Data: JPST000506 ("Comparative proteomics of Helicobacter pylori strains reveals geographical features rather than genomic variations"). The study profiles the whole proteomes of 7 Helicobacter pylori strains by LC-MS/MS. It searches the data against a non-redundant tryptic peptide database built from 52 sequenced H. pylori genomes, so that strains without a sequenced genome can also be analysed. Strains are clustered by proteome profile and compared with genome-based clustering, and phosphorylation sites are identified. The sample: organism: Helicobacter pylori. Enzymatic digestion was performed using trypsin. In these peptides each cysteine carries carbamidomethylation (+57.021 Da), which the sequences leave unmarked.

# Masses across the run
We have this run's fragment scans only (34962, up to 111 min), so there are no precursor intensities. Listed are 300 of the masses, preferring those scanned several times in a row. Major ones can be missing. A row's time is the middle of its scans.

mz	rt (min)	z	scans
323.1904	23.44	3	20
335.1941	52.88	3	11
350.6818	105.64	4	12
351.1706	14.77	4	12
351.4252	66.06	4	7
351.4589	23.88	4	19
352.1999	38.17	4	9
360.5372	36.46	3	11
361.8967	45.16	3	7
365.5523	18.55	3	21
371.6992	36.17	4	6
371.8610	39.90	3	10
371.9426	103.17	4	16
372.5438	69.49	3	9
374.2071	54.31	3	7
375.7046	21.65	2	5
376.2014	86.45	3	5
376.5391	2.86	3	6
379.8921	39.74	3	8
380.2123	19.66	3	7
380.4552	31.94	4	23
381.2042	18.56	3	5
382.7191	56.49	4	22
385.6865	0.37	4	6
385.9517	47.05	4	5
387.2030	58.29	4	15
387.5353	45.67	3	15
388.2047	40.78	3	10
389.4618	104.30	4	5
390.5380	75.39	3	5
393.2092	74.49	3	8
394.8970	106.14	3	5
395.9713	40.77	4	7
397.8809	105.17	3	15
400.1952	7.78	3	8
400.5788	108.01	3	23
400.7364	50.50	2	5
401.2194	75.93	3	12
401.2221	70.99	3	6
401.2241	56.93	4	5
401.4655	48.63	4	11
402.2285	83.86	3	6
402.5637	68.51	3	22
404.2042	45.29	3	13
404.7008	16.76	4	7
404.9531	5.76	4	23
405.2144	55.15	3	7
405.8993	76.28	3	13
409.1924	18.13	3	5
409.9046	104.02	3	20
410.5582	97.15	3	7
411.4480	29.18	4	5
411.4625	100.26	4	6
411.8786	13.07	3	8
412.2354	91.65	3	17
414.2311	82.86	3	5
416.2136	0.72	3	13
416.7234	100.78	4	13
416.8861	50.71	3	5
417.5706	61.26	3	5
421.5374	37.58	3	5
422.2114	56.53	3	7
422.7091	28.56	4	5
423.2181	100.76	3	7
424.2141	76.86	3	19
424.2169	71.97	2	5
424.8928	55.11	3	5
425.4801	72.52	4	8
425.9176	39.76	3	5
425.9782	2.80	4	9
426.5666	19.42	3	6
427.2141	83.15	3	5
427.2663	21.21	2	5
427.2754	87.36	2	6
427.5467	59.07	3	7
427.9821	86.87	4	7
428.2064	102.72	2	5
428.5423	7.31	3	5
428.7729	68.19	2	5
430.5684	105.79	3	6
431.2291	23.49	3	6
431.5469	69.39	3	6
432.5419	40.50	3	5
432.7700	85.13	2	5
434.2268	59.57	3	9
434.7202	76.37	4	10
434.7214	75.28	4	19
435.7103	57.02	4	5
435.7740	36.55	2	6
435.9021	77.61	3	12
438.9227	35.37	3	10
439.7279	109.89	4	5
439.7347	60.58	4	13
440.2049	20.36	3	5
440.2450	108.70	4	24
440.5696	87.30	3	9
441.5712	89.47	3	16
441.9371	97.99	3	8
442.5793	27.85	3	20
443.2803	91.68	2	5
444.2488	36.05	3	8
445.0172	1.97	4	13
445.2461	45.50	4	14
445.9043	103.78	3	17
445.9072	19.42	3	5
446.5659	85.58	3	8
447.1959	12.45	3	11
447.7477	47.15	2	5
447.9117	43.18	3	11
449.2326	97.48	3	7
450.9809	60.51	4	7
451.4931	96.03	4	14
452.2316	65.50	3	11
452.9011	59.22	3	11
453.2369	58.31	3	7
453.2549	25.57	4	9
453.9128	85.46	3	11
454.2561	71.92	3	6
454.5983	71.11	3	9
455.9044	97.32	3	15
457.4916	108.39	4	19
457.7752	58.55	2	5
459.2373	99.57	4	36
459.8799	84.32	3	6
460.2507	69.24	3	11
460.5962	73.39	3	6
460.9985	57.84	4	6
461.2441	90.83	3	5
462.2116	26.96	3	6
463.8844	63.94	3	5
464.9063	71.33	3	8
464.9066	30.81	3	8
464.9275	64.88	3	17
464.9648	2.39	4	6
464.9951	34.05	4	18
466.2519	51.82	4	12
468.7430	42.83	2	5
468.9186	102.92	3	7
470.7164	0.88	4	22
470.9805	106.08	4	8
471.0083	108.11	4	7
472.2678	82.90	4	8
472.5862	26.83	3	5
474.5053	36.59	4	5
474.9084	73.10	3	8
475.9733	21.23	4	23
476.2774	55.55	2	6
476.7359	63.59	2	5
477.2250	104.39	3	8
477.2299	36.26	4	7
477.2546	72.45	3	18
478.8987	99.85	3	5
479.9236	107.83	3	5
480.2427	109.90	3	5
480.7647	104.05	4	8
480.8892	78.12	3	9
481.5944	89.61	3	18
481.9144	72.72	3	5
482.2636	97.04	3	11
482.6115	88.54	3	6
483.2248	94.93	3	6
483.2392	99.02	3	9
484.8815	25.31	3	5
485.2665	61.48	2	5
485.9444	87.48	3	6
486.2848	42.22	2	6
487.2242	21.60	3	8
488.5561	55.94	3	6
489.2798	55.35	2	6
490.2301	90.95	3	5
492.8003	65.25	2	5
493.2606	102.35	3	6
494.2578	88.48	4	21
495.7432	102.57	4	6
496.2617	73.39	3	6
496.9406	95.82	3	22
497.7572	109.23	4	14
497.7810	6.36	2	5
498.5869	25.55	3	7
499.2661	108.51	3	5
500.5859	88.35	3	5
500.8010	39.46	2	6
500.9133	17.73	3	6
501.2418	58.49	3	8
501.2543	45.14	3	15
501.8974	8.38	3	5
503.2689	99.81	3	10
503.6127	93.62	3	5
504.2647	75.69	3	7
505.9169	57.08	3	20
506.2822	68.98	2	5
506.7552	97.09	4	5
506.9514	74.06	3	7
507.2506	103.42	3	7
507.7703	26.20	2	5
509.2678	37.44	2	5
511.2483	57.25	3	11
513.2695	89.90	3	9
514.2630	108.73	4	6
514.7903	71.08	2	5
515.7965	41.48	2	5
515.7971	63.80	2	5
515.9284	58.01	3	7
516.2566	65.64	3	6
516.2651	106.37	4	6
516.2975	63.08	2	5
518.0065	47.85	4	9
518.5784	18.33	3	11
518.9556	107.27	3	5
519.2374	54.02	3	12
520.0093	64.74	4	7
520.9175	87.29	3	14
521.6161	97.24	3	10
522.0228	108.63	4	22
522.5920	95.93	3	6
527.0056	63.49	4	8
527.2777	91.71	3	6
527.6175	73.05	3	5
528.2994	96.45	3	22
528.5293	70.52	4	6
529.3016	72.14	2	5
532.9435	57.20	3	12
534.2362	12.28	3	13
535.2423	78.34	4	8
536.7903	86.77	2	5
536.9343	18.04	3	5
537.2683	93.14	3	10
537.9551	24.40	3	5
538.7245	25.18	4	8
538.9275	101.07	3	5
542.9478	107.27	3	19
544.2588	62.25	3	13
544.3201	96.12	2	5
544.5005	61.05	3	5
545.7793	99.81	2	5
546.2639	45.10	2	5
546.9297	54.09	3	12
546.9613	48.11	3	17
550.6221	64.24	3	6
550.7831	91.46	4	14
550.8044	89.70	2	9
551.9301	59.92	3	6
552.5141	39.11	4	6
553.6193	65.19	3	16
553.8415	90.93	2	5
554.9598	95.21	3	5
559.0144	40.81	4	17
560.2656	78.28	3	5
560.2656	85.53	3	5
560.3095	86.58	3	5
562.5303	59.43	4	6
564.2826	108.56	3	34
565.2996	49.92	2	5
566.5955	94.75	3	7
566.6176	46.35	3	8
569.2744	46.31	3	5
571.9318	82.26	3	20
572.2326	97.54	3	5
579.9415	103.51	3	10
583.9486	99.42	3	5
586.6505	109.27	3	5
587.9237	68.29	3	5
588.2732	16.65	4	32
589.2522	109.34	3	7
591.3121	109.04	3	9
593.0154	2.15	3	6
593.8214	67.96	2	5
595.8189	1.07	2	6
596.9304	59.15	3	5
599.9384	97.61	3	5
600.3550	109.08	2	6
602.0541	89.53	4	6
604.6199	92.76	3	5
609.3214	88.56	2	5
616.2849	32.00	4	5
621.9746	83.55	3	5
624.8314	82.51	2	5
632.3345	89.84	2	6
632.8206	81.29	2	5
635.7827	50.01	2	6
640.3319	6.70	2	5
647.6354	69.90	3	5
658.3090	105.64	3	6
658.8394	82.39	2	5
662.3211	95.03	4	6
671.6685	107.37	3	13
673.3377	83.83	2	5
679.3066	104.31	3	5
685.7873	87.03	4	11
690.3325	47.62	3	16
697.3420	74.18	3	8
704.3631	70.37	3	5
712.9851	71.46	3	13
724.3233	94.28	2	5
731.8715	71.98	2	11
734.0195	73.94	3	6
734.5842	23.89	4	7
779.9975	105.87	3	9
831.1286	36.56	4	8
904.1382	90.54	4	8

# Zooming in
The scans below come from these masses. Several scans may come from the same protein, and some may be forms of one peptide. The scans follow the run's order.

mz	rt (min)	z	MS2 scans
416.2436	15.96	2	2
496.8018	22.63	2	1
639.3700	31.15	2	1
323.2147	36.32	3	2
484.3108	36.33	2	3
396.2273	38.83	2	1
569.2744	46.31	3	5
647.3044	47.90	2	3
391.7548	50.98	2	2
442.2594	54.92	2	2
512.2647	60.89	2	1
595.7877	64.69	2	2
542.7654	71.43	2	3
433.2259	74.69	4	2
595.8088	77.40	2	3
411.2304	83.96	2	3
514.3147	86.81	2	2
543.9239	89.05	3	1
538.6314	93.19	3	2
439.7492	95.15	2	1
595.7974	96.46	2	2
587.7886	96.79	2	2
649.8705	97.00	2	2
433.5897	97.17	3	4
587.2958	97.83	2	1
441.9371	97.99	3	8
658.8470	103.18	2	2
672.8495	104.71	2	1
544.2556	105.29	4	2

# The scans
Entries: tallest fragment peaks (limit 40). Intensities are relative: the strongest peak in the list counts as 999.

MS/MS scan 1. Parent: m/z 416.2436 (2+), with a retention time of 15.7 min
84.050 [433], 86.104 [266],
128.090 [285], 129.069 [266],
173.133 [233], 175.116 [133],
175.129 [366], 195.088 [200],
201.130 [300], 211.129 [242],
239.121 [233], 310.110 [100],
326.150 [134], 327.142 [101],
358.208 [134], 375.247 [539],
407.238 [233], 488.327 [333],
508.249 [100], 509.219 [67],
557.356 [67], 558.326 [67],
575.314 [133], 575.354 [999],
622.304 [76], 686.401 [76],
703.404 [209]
Peptide: QQSLSIR (confidence 98%)
Ions assigned:
175.116: y1
488.327: y4
575.354: y5
703.404: y6
358.208: y3-NH3
558.326: y5-NH3
326.150: b3-H2O
407.238: prec-H2O++

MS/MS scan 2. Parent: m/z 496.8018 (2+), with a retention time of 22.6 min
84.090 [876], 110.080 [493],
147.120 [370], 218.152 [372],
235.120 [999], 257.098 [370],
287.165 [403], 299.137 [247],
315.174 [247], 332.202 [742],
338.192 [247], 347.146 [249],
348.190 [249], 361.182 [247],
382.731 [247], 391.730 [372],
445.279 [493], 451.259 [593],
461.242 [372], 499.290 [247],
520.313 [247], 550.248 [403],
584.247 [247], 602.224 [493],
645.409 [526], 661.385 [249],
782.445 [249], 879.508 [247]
Peptide: IPHTVLNAK (confidence 95%)
Ions assigned:
218.152: y2
445.279: y4
782.445: y7
391.730: y7++
879.508: y8
382.731: y7-H2O++

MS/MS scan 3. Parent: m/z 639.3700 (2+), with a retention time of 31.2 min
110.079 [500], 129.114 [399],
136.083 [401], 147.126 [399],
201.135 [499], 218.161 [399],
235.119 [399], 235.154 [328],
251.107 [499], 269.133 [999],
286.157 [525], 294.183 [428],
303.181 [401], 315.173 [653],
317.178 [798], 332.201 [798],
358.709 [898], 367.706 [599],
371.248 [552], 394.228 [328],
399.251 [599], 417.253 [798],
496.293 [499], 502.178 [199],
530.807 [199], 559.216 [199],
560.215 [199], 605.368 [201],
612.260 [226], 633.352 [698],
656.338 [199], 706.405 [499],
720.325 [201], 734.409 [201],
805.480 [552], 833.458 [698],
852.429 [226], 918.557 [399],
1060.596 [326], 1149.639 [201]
Peptide: ERIPHTVLNAK (confidence 90%)
Ions assigned:
332.201: y3
286.157: b2
496.293: b4
633.352: b5
317.178: b5++
734.409: b6
367.706: b6++
833.458: b7
1060.596: b9
530.807: b9++
315.173: y3-NH3
371.248: a3
706.405: a6
805.480: a7
129.114: Imm-R

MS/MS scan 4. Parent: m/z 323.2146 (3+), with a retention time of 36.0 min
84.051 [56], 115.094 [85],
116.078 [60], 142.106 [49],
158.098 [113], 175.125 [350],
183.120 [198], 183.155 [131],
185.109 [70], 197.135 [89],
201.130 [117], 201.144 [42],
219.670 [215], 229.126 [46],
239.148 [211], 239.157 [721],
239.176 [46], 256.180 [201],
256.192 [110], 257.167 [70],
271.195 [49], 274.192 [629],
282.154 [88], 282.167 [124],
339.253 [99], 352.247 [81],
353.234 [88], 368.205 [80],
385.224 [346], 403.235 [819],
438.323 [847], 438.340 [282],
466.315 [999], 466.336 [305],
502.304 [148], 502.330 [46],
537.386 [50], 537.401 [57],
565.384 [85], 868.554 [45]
Peptide: VRPLVEVR (confidence 99%)
Ions assigned:
274.192: y2
403.235: y3
502.304: y4
868.554: y7
256.180: b2
353.234: b3
466.315: b4
565.384: b5
257.167: y2-NH3
385.224: y3-H2O
239.157: b2-NH3
438.323: a4

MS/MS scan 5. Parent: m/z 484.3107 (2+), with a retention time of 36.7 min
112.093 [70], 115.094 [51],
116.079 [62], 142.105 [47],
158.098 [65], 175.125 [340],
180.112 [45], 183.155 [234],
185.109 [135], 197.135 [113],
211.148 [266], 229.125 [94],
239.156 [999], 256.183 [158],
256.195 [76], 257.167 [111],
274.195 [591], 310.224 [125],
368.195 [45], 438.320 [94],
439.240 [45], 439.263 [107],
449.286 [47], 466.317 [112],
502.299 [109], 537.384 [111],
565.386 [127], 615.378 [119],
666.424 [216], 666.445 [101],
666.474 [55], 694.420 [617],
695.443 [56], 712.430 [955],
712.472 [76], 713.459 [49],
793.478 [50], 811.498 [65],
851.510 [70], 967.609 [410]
Same neutral mass as scan 4, at another charge. Recurring here: scan 4's b4, b5 and y4.
Peptide: VRPLVEVR (confidence 99%)
Ions assigned:
502.299: y4
615.378: y5
712.430: y6
466.317: b4
565.386: b5
694.420: b6
793.478: b7
851.510: y7-NH3
449.286: b4-NH3
274.195: b5-H2O++
537.384: a5
666.424: a6

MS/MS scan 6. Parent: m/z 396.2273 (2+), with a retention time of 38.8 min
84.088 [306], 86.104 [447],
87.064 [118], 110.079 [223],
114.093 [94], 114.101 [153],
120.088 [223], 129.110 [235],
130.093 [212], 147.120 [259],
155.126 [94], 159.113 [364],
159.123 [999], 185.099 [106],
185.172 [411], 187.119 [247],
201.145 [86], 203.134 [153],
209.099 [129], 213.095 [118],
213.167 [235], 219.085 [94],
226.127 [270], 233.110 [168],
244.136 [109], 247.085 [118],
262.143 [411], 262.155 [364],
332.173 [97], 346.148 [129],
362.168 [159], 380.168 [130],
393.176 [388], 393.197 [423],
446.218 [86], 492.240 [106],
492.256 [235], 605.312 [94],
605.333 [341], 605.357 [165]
Peptide: SVLVMDK (confidence 98%)
Ions assigned:
262.143: y2
393.176: y3
492.256: y4
605.333: y5
159.113: a2

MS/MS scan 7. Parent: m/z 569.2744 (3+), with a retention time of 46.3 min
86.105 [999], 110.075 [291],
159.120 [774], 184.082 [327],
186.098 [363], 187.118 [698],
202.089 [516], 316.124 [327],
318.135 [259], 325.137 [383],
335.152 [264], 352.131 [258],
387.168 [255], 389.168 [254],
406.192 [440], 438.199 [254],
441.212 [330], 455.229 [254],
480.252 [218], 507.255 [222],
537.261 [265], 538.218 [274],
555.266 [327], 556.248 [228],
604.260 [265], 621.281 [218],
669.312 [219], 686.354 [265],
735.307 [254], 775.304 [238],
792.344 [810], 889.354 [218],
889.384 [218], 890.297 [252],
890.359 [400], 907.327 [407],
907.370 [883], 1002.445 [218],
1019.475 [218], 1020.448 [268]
Peptide: SVANSNIIN(+0.98)GNNTACR (confidence 90%)
Ions assigned:
335.152: y2
406.192: y3
621.281: y5
735.307: y6
792.344: y7
907.370: y8
1020.448: y9
686.354: b7
389.168: y3-NH3
604.260: y5-NH3
775.304: y7-NH3
889.354: y8-H2O
890.359: y8-NH3
1002.445: y9-H2O
441.212: b5-H2O
669.312: b7-NH3
316.124: internal NSN

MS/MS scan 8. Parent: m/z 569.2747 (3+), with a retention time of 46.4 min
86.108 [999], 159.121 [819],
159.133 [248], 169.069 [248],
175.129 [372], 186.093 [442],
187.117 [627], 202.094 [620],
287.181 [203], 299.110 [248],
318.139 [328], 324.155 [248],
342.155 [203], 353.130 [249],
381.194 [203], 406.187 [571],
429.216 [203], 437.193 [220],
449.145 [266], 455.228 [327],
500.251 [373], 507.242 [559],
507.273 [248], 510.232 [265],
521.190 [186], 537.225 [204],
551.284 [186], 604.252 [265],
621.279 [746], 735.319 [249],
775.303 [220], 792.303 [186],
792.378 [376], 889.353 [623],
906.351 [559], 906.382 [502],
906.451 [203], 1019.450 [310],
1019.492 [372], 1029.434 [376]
Peptide: SVAN(+0.98)SNIINGNNTACR (confidence 30%) or SVANSN(+0.98)IINGNNTACR (confidence 30%) or SVANSNIINGNNTACR selected as M+1 (confidence 30%)
Either deamidation, or the instrument picked a heavier isotope.
Ions assigned for the leading candidate:
406.187: y3
507.242: y4
621.279: y5
735.319: y6
906.382: y8
1019.450: y9
510.232: y9++
604.252: y5-NH3
775.303: y7-NH3
889.353: y8-NH3

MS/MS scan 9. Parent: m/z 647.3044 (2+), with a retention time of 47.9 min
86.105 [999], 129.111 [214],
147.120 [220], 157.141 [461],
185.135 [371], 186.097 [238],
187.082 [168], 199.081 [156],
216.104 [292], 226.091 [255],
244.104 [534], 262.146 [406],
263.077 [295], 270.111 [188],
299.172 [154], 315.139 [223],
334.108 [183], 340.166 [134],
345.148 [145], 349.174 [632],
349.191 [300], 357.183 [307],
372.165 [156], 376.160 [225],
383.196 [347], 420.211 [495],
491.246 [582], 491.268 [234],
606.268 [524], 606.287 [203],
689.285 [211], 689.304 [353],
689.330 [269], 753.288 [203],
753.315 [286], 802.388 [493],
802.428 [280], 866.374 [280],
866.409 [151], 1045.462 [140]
Peptide: LANELM(+15.99)DAASDK (confidence 99%)
Ions assigned:
262.146: y2
349.174: y3
420.211: y4
491.246: y5
606.268: y6
753.315: y7
866.409: y8
299.172: b3
334.108: internal M(+15.99)DA

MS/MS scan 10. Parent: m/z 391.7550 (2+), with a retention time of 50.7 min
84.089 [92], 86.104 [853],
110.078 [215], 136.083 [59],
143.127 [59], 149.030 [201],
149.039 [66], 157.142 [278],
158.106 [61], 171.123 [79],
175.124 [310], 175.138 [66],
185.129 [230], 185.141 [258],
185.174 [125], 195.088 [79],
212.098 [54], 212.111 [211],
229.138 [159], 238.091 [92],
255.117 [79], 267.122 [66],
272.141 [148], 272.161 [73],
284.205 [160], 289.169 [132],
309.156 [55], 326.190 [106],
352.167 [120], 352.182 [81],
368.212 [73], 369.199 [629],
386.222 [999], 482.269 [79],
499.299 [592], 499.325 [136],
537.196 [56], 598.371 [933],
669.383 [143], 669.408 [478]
Peptide: LAVLPNR (confidence 99%)
Ions assigned:
386.222: y3
499.299: y4
598.371: y5
669.408: y6
185.129: b2
272.141: y2-NH3
482.269: y4-NH3

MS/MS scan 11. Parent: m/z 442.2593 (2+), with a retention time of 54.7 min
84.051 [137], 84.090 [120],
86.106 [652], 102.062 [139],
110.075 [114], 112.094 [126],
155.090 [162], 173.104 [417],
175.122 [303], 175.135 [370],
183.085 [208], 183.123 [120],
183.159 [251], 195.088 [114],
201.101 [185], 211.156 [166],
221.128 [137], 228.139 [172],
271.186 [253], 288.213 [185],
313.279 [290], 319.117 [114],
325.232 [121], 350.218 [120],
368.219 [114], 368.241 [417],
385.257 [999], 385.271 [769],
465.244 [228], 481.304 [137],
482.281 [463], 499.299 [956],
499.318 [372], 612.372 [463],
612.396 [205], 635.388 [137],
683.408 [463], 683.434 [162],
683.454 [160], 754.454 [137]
Peptide: EAALNPLR (confidence 99%)
Ions assigned:
175.122: y1
385.257: y3
499.299: y4
612.372: y5
683.408: y6
754.454: y7
482.281: y4-NH3

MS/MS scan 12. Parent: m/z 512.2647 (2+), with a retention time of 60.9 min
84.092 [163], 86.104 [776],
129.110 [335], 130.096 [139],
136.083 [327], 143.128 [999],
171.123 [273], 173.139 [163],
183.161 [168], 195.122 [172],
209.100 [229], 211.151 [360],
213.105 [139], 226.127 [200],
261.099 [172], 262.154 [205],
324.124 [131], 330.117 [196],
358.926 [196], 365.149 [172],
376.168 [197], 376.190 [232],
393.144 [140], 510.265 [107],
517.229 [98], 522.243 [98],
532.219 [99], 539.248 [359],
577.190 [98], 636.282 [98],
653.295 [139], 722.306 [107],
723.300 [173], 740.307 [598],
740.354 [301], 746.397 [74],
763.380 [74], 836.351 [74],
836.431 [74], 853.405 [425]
Peptide: GILSNYNDK (confidence 99%)
Ions assigned:
376.190: y3
539.248: y4
653.295: y5
740.307: y6
853.405: y7
722.306: y6-H2O
723.300: y6-NH3
365.149: internal SNY
393.144: internal YND

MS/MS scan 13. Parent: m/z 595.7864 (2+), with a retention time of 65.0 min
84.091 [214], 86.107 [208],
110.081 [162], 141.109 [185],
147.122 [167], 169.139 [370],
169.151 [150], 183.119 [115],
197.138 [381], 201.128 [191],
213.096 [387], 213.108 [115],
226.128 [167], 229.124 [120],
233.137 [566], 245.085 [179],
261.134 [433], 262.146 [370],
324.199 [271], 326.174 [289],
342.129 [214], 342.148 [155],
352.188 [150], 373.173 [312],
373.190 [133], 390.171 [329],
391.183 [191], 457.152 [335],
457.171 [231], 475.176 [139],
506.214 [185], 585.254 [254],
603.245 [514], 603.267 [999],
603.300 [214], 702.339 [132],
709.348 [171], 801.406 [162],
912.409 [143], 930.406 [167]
Peptide: M(+15.99)LEVVPDEDK (confidence 99%)
Ions assigned:
262.146: y2
391.183: y3
506.214: y4
603.267: y5
702.339: y6
801.406: y7
261.134: b2
390.171: b3
373.173: y3-H2O
585.254: y5-H2O
326.174: b3-CH4SO
233.137: a2
342.129: internal PDE

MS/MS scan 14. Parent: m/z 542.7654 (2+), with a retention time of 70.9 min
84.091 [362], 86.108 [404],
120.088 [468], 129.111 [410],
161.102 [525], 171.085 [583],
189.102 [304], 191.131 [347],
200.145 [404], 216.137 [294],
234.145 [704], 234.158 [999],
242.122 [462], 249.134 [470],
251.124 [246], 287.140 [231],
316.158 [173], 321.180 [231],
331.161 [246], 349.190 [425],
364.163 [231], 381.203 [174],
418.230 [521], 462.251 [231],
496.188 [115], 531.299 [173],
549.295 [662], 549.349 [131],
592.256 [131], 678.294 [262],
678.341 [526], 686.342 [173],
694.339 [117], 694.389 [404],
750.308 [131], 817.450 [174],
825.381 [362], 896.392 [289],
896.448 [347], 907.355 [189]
Peptide: TSAFESLDSK (confidence 99%)
Ions assigned:
234.145: y2
549.295: y5
678.341: y6
896.448: y8
216.137: y2-H2O
331.161: y3-H2O

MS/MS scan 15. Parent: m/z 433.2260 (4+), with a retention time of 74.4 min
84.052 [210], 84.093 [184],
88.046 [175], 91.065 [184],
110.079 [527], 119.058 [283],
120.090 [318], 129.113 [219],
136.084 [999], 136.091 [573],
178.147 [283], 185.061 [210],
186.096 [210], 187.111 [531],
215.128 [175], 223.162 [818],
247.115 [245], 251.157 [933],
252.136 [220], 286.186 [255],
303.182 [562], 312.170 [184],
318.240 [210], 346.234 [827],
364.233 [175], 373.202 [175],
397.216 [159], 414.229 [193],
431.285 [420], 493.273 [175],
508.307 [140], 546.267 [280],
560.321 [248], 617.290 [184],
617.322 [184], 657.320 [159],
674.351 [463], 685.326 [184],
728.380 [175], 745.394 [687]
Peptide: HLLEYDDVANEQRK (confidence 80%) or HLLEYDNVANEQRK selected as M+1 (confidence 5%)
Another sequence also explains some of the peaks.
Ions assigned for the leading candidate:
560.321: y4
674.351: y5
745.394: y6
373.202: y6++
364.233: b3
493.273: b4
286.186: y2-NH3
657.320: y5-NH3
728.380: y6-NH3
414.229: y7-NH3++
129.113: Imm-R

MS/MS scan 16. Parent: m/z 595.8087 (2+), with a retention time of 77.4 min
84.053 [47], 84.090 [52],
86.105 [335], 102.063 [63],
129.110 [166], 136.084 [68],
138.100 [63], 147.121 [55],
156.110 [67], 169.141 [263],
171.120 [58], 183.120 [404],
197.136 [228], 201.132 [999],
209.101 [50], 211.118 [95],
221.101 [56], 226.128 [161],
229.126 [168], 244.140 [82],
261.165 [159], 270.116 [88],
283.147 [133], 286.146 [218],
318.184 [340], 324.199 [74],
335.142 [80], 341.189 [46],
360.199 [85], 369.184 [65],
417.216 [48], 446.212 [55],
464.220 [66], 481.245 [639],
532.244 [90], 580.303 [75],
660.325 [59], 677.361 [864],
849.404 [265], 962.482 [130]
Peptide: EVLGDPVYGNK (confidence 99%)
Ions assigned:
481.245: y4
580.303: y5
677.361: y6
849.404: y8
962.482: y9
464.220: y4-NH3
660.325: y6-NH3

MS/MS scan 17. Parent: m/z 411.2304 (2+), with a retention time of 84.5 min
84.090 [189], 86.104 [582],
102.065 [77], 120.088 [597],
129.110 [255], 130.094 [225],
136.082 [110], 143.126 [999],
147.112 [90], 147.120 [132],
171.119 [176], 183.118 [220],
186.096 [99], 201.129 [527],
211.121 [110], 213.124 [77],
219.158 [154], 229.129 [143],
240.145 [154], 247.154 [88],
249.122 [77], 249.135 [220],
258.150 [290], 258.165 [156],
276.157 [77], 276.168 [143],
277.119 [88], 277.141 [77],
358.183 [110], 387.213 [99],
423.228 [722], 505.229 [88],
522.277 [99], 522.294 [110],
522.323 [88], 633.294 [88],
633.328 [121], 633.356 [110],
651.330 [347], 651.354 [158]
Peptide: GIEVFEK (confidence 99%)
Ions assigned:
147.112: y1
276.157: y2
423.228: y3
522.294: y4
651.330: y5
258.150: y2-H2O
633.328: y5-H2O
505.229: internal EVFE

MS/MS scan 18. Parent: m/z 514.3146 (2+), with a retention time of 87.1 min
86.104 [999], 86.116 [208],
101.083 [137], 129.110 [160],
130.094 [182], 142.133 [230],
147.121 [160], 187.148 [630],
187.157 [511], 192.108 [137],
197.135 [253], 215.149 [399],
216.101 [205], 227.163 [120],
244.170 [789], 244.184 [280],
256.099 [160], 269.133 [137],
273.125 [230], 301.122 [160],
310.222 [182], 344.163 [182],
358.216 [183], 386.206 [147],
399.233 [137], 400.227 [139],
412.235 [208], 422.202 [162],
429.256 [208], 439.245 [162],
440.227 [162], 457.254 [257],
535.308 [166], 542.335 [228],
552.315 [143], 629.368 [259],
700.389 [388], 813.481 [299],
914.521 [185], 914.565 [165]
Peptide: ITLASQGIPK (confidence 99%)
Ions assigned:
244.170: y2
542.335: y5
629.368: y6
700.389: y7
813.481: y8
914.521: y9
386.206: internal SQGI

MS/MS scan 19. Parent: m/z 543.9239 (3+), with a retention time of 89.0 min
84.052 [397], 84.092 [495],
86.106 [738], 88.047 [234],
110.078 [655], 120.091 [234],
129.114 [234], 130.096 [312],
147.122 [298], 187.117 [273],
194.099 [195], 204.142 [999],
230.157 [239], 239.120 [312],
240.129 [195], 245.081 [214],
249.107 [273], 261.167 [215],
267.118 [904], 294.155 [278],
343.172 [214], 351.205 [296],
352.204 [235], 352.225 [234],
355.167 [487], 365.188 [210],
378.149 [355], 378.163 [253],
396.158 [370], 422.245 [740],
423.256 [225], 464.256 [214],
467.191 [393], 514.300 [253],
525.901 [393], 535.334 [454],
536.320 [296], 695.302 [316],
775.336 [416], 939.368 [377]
Peptide: HEEALDEDLNVAM(+15.99)K (confidence 90%)
Ions assigned:
365.188: y3
464.256: y4
467.191: b4
695.302: b6
939.368: b8
514.300: y5-CH4SO

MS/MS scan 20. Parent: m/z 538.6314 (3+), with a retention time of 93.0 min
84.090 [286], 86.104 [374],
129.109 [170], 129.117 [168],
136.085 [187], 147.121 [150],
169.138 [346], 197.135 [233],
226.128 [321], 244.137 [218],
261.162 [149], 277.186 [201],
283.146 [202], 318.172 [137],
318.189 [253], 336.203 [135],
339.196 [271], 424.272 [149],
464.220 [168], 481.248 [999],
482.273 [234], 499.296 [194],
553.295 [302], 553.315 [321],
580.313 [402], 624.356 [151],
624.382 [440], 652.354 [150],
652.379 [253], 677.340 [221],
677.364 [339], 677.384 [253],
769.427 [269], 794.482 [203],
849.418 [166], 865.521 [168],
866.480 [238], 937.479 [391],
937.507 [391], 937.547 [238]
Compared with scan 16, this peptide measures about 423.27 Da heavier. The peaks in common include scan 16's y4, y5, y6 and y8.
Peptide: APVREVLGDPVYGNK (confidence 99%)
Ions assigned:
261.162: y2
318.172: y3
481.248: y4
580.313: y5
677.364: y6
849.418: y8
424.272: b4
553.315: b5
652.379: b6
937.507: b9
464.220: y4-NH3
482.273: internal PVRE

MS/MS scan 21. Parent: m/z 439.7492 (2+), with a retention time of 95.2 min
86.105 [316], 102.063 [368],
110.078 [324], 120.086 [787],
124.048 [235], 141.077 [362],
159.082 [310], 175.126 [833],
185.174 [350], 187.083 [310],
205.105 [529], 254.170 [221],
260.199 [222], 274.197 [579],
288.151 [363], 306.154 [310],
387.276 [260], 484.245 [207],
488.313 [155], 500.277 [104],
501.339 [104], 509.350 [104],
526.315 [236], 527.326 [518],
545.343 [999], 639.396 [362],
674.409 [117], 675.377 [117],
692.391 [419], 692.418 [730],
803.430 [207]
Peptide: GEFGTLVR (confidence 98%)
Ions assigned:
387.276: y3
488.313: y4
545.343: y5
692.418: y6
527.326: y5-H2O
674.409: y6-H2O
675.377: y6-NH3
803.430: y7-H2O

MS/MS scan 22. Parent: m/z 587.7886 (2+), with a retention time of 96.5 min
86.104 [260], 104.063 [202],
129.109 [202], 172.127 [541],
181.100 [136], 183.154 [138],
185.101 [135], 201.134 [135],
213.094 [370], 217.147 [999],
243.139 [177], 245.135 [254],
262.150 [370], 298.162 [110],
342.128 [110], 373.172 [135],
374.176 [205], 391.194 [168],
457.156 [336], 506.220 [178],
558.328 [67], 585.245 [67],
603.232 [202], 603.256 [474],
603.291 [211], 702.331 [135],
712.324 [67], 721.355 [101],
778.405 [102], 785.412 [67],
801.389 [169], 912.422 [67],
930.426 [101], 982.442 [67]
Compared with scan 13, the neutral mass is about 16.00 Da lighter. Shared peaks include scan 13's y5, y6 and y7. Shifted by that mass: that scan's b2 to 245.135, b3 to 374.176.
Peptide: MLEVVPDEDK (confidence 90%)
Ions assigned:
603.256: y5
702.331: y6
801.389: y7
930.426: y8
245.135: b2
374.176: b3
373.172: y3-H2O
585.245: y5-H2O
912.422: y8-H2O
342.128: internal PDE
457.156: internal PDED

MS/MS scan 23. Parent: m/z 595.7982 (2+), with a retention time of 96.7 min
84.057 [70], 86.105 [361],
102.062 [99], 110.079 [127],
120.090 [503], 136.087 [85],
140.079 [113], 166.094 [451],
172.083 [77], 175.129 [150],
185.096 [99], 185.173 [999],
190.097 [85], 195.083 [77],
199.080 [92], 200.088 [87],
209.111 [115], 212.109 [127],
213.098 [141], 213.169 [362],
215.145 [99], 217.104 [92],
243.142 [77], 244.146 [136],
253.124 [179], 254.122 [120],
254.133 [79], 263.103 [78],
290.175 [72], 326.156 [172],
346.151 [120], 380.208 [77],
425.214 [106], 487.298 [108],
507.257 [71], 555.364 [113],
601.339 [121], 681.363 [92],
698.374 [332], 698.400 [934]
Peptide: ETFDPNNVVR (confidence 90%)
Ions assigned:
487.298: y4
601.339: y5
698.400: y6
681.363: y6-NH3

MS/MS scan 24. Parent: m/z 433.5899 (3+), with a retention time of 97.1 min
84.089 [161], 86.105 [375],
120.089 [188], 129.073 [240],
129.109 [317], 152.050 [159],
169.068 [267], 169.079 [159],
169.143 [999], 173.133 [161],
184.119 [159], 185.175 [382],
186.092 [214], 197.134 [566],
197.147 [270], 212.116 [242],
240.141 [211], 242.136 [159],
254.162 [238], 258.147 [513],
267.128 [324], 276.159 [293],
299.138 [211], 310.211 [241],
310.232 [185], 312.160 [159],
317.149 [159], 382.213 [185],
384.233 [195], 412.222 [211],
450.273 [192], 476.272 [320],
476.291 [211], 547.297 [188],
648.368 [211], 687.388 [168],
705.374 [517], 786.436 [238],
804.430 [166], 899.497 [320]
Peptide: GQPVLVGTASIEK (confidence 99%)
Ions assigned:
276.159: y2
476.272: y4
648.368: y6
705.374: y7
804.430: y8
382.213: b4
258.147: y2-H2O
786.436: y8-H2O
450.273: y9-H2O++
317.149: internal GTAS

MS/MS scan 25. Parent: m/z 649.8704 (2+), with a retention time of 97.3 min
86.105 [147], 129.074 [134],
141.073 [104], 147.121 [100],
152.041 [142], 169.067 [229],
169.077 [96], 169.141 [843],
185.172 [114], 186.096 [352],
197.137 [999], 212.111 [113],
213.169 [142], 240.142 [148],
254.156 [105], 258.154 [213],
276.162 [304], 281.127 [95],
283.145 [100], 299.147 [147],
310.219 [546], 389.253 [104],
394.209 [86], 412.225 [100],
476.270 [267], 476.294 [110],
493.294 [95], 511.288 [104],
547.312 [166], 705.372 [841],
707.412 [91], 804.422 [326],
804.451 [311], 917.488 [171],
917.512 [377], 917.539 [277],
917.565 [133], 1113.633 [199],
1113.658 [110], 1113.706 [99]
The same neutral mass as scan 24, in a different charge state and at about the same time. Recurring here: that scan's y2, y4 and y7.
Peptide: GQPVLVGTASIEK (confidence 99%)
Ions assigned:
276.162: y2
476.270: y4
547.312: y5
705.372: y7
804.451: y8
917.539: y9
1113.658: y11
283.145: b3
394.209: y8-NH3++

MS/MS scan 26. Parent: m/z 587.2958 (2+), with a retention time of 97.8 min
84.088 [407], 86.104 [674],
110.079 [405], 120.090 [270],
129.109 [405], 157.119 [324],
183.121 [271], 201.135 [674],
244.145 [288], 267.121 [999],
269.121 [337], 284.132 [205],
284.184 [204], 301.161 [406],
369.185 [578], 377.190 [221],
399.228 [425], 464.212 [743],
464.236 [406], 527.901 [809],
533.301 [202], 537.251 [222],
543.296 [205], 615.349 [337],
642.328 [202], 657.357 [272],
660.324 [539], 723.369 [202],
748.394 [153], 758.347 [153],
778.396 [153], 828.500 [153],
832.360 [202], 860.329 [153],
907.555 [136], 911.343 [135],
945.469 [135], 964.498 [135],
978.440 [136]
Peptide: EVLGDPVYGN(-17.03)K (confidence 35%) or something unlisted (confidence 65%)
Ions assigned:
464.212: y4
660.324: y6
945.469: y9
399.228: b4
758.347: y7-NH3
464.236: y9-H2O++

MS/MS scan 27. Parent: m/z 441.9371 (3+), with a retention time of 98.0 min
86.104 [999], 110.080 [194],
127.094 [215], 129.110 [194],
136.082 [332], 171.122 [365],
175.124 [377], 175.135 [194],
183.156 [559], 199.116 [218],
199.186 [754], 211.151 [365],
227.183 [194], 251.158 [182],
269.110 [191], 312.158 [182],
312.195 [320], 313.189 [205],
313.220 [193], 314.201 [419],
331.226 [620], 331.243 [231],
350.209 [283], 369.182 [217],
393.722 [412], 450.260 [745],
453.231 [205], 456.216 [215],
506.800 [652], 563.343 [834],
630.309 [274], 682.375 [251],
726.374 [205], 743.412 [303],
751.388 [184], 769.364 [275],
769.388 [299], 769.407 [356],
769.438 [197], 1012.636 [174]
Peptide: TPLIISGPVDRR (confidence 90%)
Ions assigned:
175.124: y1
331.226: y2
393.722: y7++
450.260: y8++
506.800: y9++
563.343: y10++
312.195: b3
314.201: y2-NH3
682.375: y6-NH3
769.388: y7-NH3
312.158: internal PVD
369.182: internal GPVD

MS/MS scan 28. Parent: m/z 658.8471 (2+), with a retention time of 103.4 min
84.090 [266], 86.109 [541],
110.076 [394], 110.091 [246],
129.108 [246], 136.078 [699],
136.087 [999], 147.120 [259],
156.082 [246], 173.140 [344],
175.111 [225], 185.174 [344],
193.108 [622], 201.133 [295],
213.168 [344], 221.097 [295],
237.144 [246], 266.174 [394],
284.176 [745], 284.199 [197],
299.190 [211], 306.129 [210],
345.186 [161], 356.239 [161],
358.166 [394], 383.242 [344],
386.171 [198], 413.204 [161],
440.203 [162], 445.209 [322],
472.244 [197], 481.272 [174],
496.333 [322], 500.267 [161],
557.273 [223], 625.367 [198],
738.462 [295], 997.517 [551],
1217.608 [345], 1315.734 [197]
Peptide: VGYGSDIELVHK (confidence 99%)
Ions assigned:
284.176: y2
383.242: y3
496.333: y4
625.367: y5
738.462: y6
997.517: y9
1217.608: y11
136.078: Imm-Y

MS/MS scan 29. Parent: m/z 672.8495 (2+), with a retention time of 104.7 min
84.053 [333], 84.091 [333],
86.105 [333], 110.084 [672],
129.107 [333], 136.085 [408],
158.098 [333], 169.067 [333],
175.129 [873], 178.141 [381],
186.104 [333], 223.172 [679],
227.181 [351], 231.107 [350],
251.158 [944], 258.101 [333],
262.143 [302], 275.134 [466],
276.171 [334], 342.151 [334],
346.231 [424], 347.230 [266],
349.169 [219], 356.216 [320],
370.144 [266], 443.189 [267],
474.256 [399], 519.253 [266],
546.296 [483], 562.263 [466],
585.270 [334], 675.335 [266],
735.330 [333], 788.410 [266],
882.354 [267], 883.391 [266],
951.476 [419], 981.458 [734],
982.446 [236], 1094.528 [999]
Peptide: HLLVFSENETR (confidence 95%)
Ions assigned:
276.171: y2
519.253: y4
735.330: y6
981.458: y8
1094.528: y9

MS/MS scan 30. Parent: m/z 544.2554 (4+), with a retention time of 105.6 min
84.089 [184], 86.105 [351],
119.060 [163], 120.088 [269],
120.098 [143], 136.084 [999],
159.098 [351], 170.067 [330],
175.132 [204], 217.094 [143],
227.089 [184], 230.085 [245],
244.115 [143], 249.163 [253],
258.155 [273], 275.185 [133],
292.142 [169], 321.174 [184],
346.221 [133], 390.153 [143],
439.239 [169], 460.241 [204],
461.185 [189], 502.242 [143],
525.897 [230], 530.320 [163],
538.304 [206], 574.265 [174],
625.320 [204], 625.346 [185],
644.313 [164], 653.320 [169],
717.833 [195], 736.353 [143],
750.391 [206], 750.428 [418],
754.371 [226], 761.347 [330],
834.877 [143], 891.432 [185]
Peptide: YLDNFSEEREHESVTYR (confidence 99%)
Ions assigned:
538.304: y4
625.320: y5
754.371: y6
891.432: y7
653.320: y10++
717.833: y11++
761.347: y12++
834.877: y13++
736.353: y6-H2O
644.313: y10-H2O++
249.163: a2

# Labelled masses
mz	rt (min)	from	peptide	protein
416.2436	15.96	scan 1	QQSLSIR	rpsG
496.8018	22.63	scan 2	IPHTVLNAK	secA
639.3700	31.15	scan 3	ERIPHTVLNAK	secA
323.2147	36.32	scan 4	VRPLVEVR	rpsG
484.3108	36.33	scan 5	VRPLVEVR	rpsG
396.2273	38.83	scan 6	SVLVMDK	glyS
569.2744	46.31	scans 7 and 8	SVANSNIIN(+0.98)GNNTACR	Jhp915 (A7YMC3)
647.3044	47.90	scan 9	LANELM(+15.99)DAASDK	rpsG
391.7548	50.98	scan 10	LAVLPNR	Jhp915 (A7YMC3)
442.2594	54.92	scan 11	EAALNPLR	cagAlpha
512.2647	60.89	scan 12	GILSNYNDK	a variant or close relative of McrB family protein (A0A7K1NY41)
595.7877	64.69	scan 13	M(+15.99)LEVVPDEDK	Flagellar M-ring protein (A0A2A6XDU5)
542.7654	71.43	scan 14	TSAFESLDSK	glyS
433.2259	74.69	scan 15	HLLEYDDVANEQRK (uncertain)	secA, if the peptide is right
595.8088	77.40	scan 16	EVLGDPVYGNK	rpsG
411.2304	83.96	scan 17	GIEVFEK	rpsG
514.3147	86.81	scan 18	ITLASQGIPK	Flagellar M-ring protein (A0A2A6XDU5)
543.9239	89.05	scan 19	HEEALDEDLNVAM(+15.99)K	secA
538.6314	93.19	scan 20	APVREVLGDPVYGNK	rpsG
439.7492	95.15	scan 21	GEFGTLVR	Flagellar M-ring protein (A0A2A6XDU5)
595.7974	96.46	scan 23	ETFDPNNVVR	Flagellar M-ring protein (A0A2A6XDU5)
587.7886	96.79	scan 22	MLEVVPDEDK	Flagellar M-ring protein (A0A2A6XDU5)
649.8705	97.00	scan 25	GQPVLVGTASIEK	secA
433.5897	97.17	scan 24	GQPVLVGTASIEK	secA
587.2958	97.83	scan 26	EVLGDPVYGN(-17.03)K (only a guess)	rpsG, if the peptide is right
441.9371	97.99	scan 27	TPLIISGPVDRR	secA
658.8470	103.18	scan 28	VGYGSDIELVHK	Jhp915 (A7YMC3)
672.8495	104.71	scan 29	HLLVFSENETR	McrB family protein (A0A7K1NY41)
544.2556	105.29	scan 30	YLDNFSEEREHESVTYR	secA

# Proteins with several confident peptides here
- Scans 1, 4, 5, 9, 16, 17 and 20: 6 peptides of Small ribosomal subunit protein uS7 (rpsG, P66609). These scans cover residues 6-20, 57-63, 68-75, 95-101 and 119-130 of its 155 residues. Scan 26 may belong here too.
- Scans 2, 3, 19, 24, 25, 27 and 30: 6 peptides of Protein translocase subunit SecA (secA, O25475). These scans cover residues 228-239, 438-450, 461-471 and 799-829 of its 865 residues. Scan 15 may belong here too.
- Scans 6 and 14: 2 peptides of Glycine--tRNA ligase beta subunit (glyS, A0AAE7PBH4). These scans cover residues 638-647 and 664-670 of its 700 residues.
- Scans 7, 8, 10 and 28: 3 peptides of Jhp915 (A7YMC3). These scans cover residues 151-173 and 181-192 of its 274 residues.
- Scans 12 and 29: 2 peptides of McrB family protein (F7218_00210, A0A7K1NY41) or of its close relatives.
- Scans 13, 18, 21, 22 and 23: 4 peptides of Flagellar M-ring protein (BB413_03765, A0A2A6XDU5). These scans cover residues 100-109, 285-294, 356-363 and 478-487 of its 567 residues.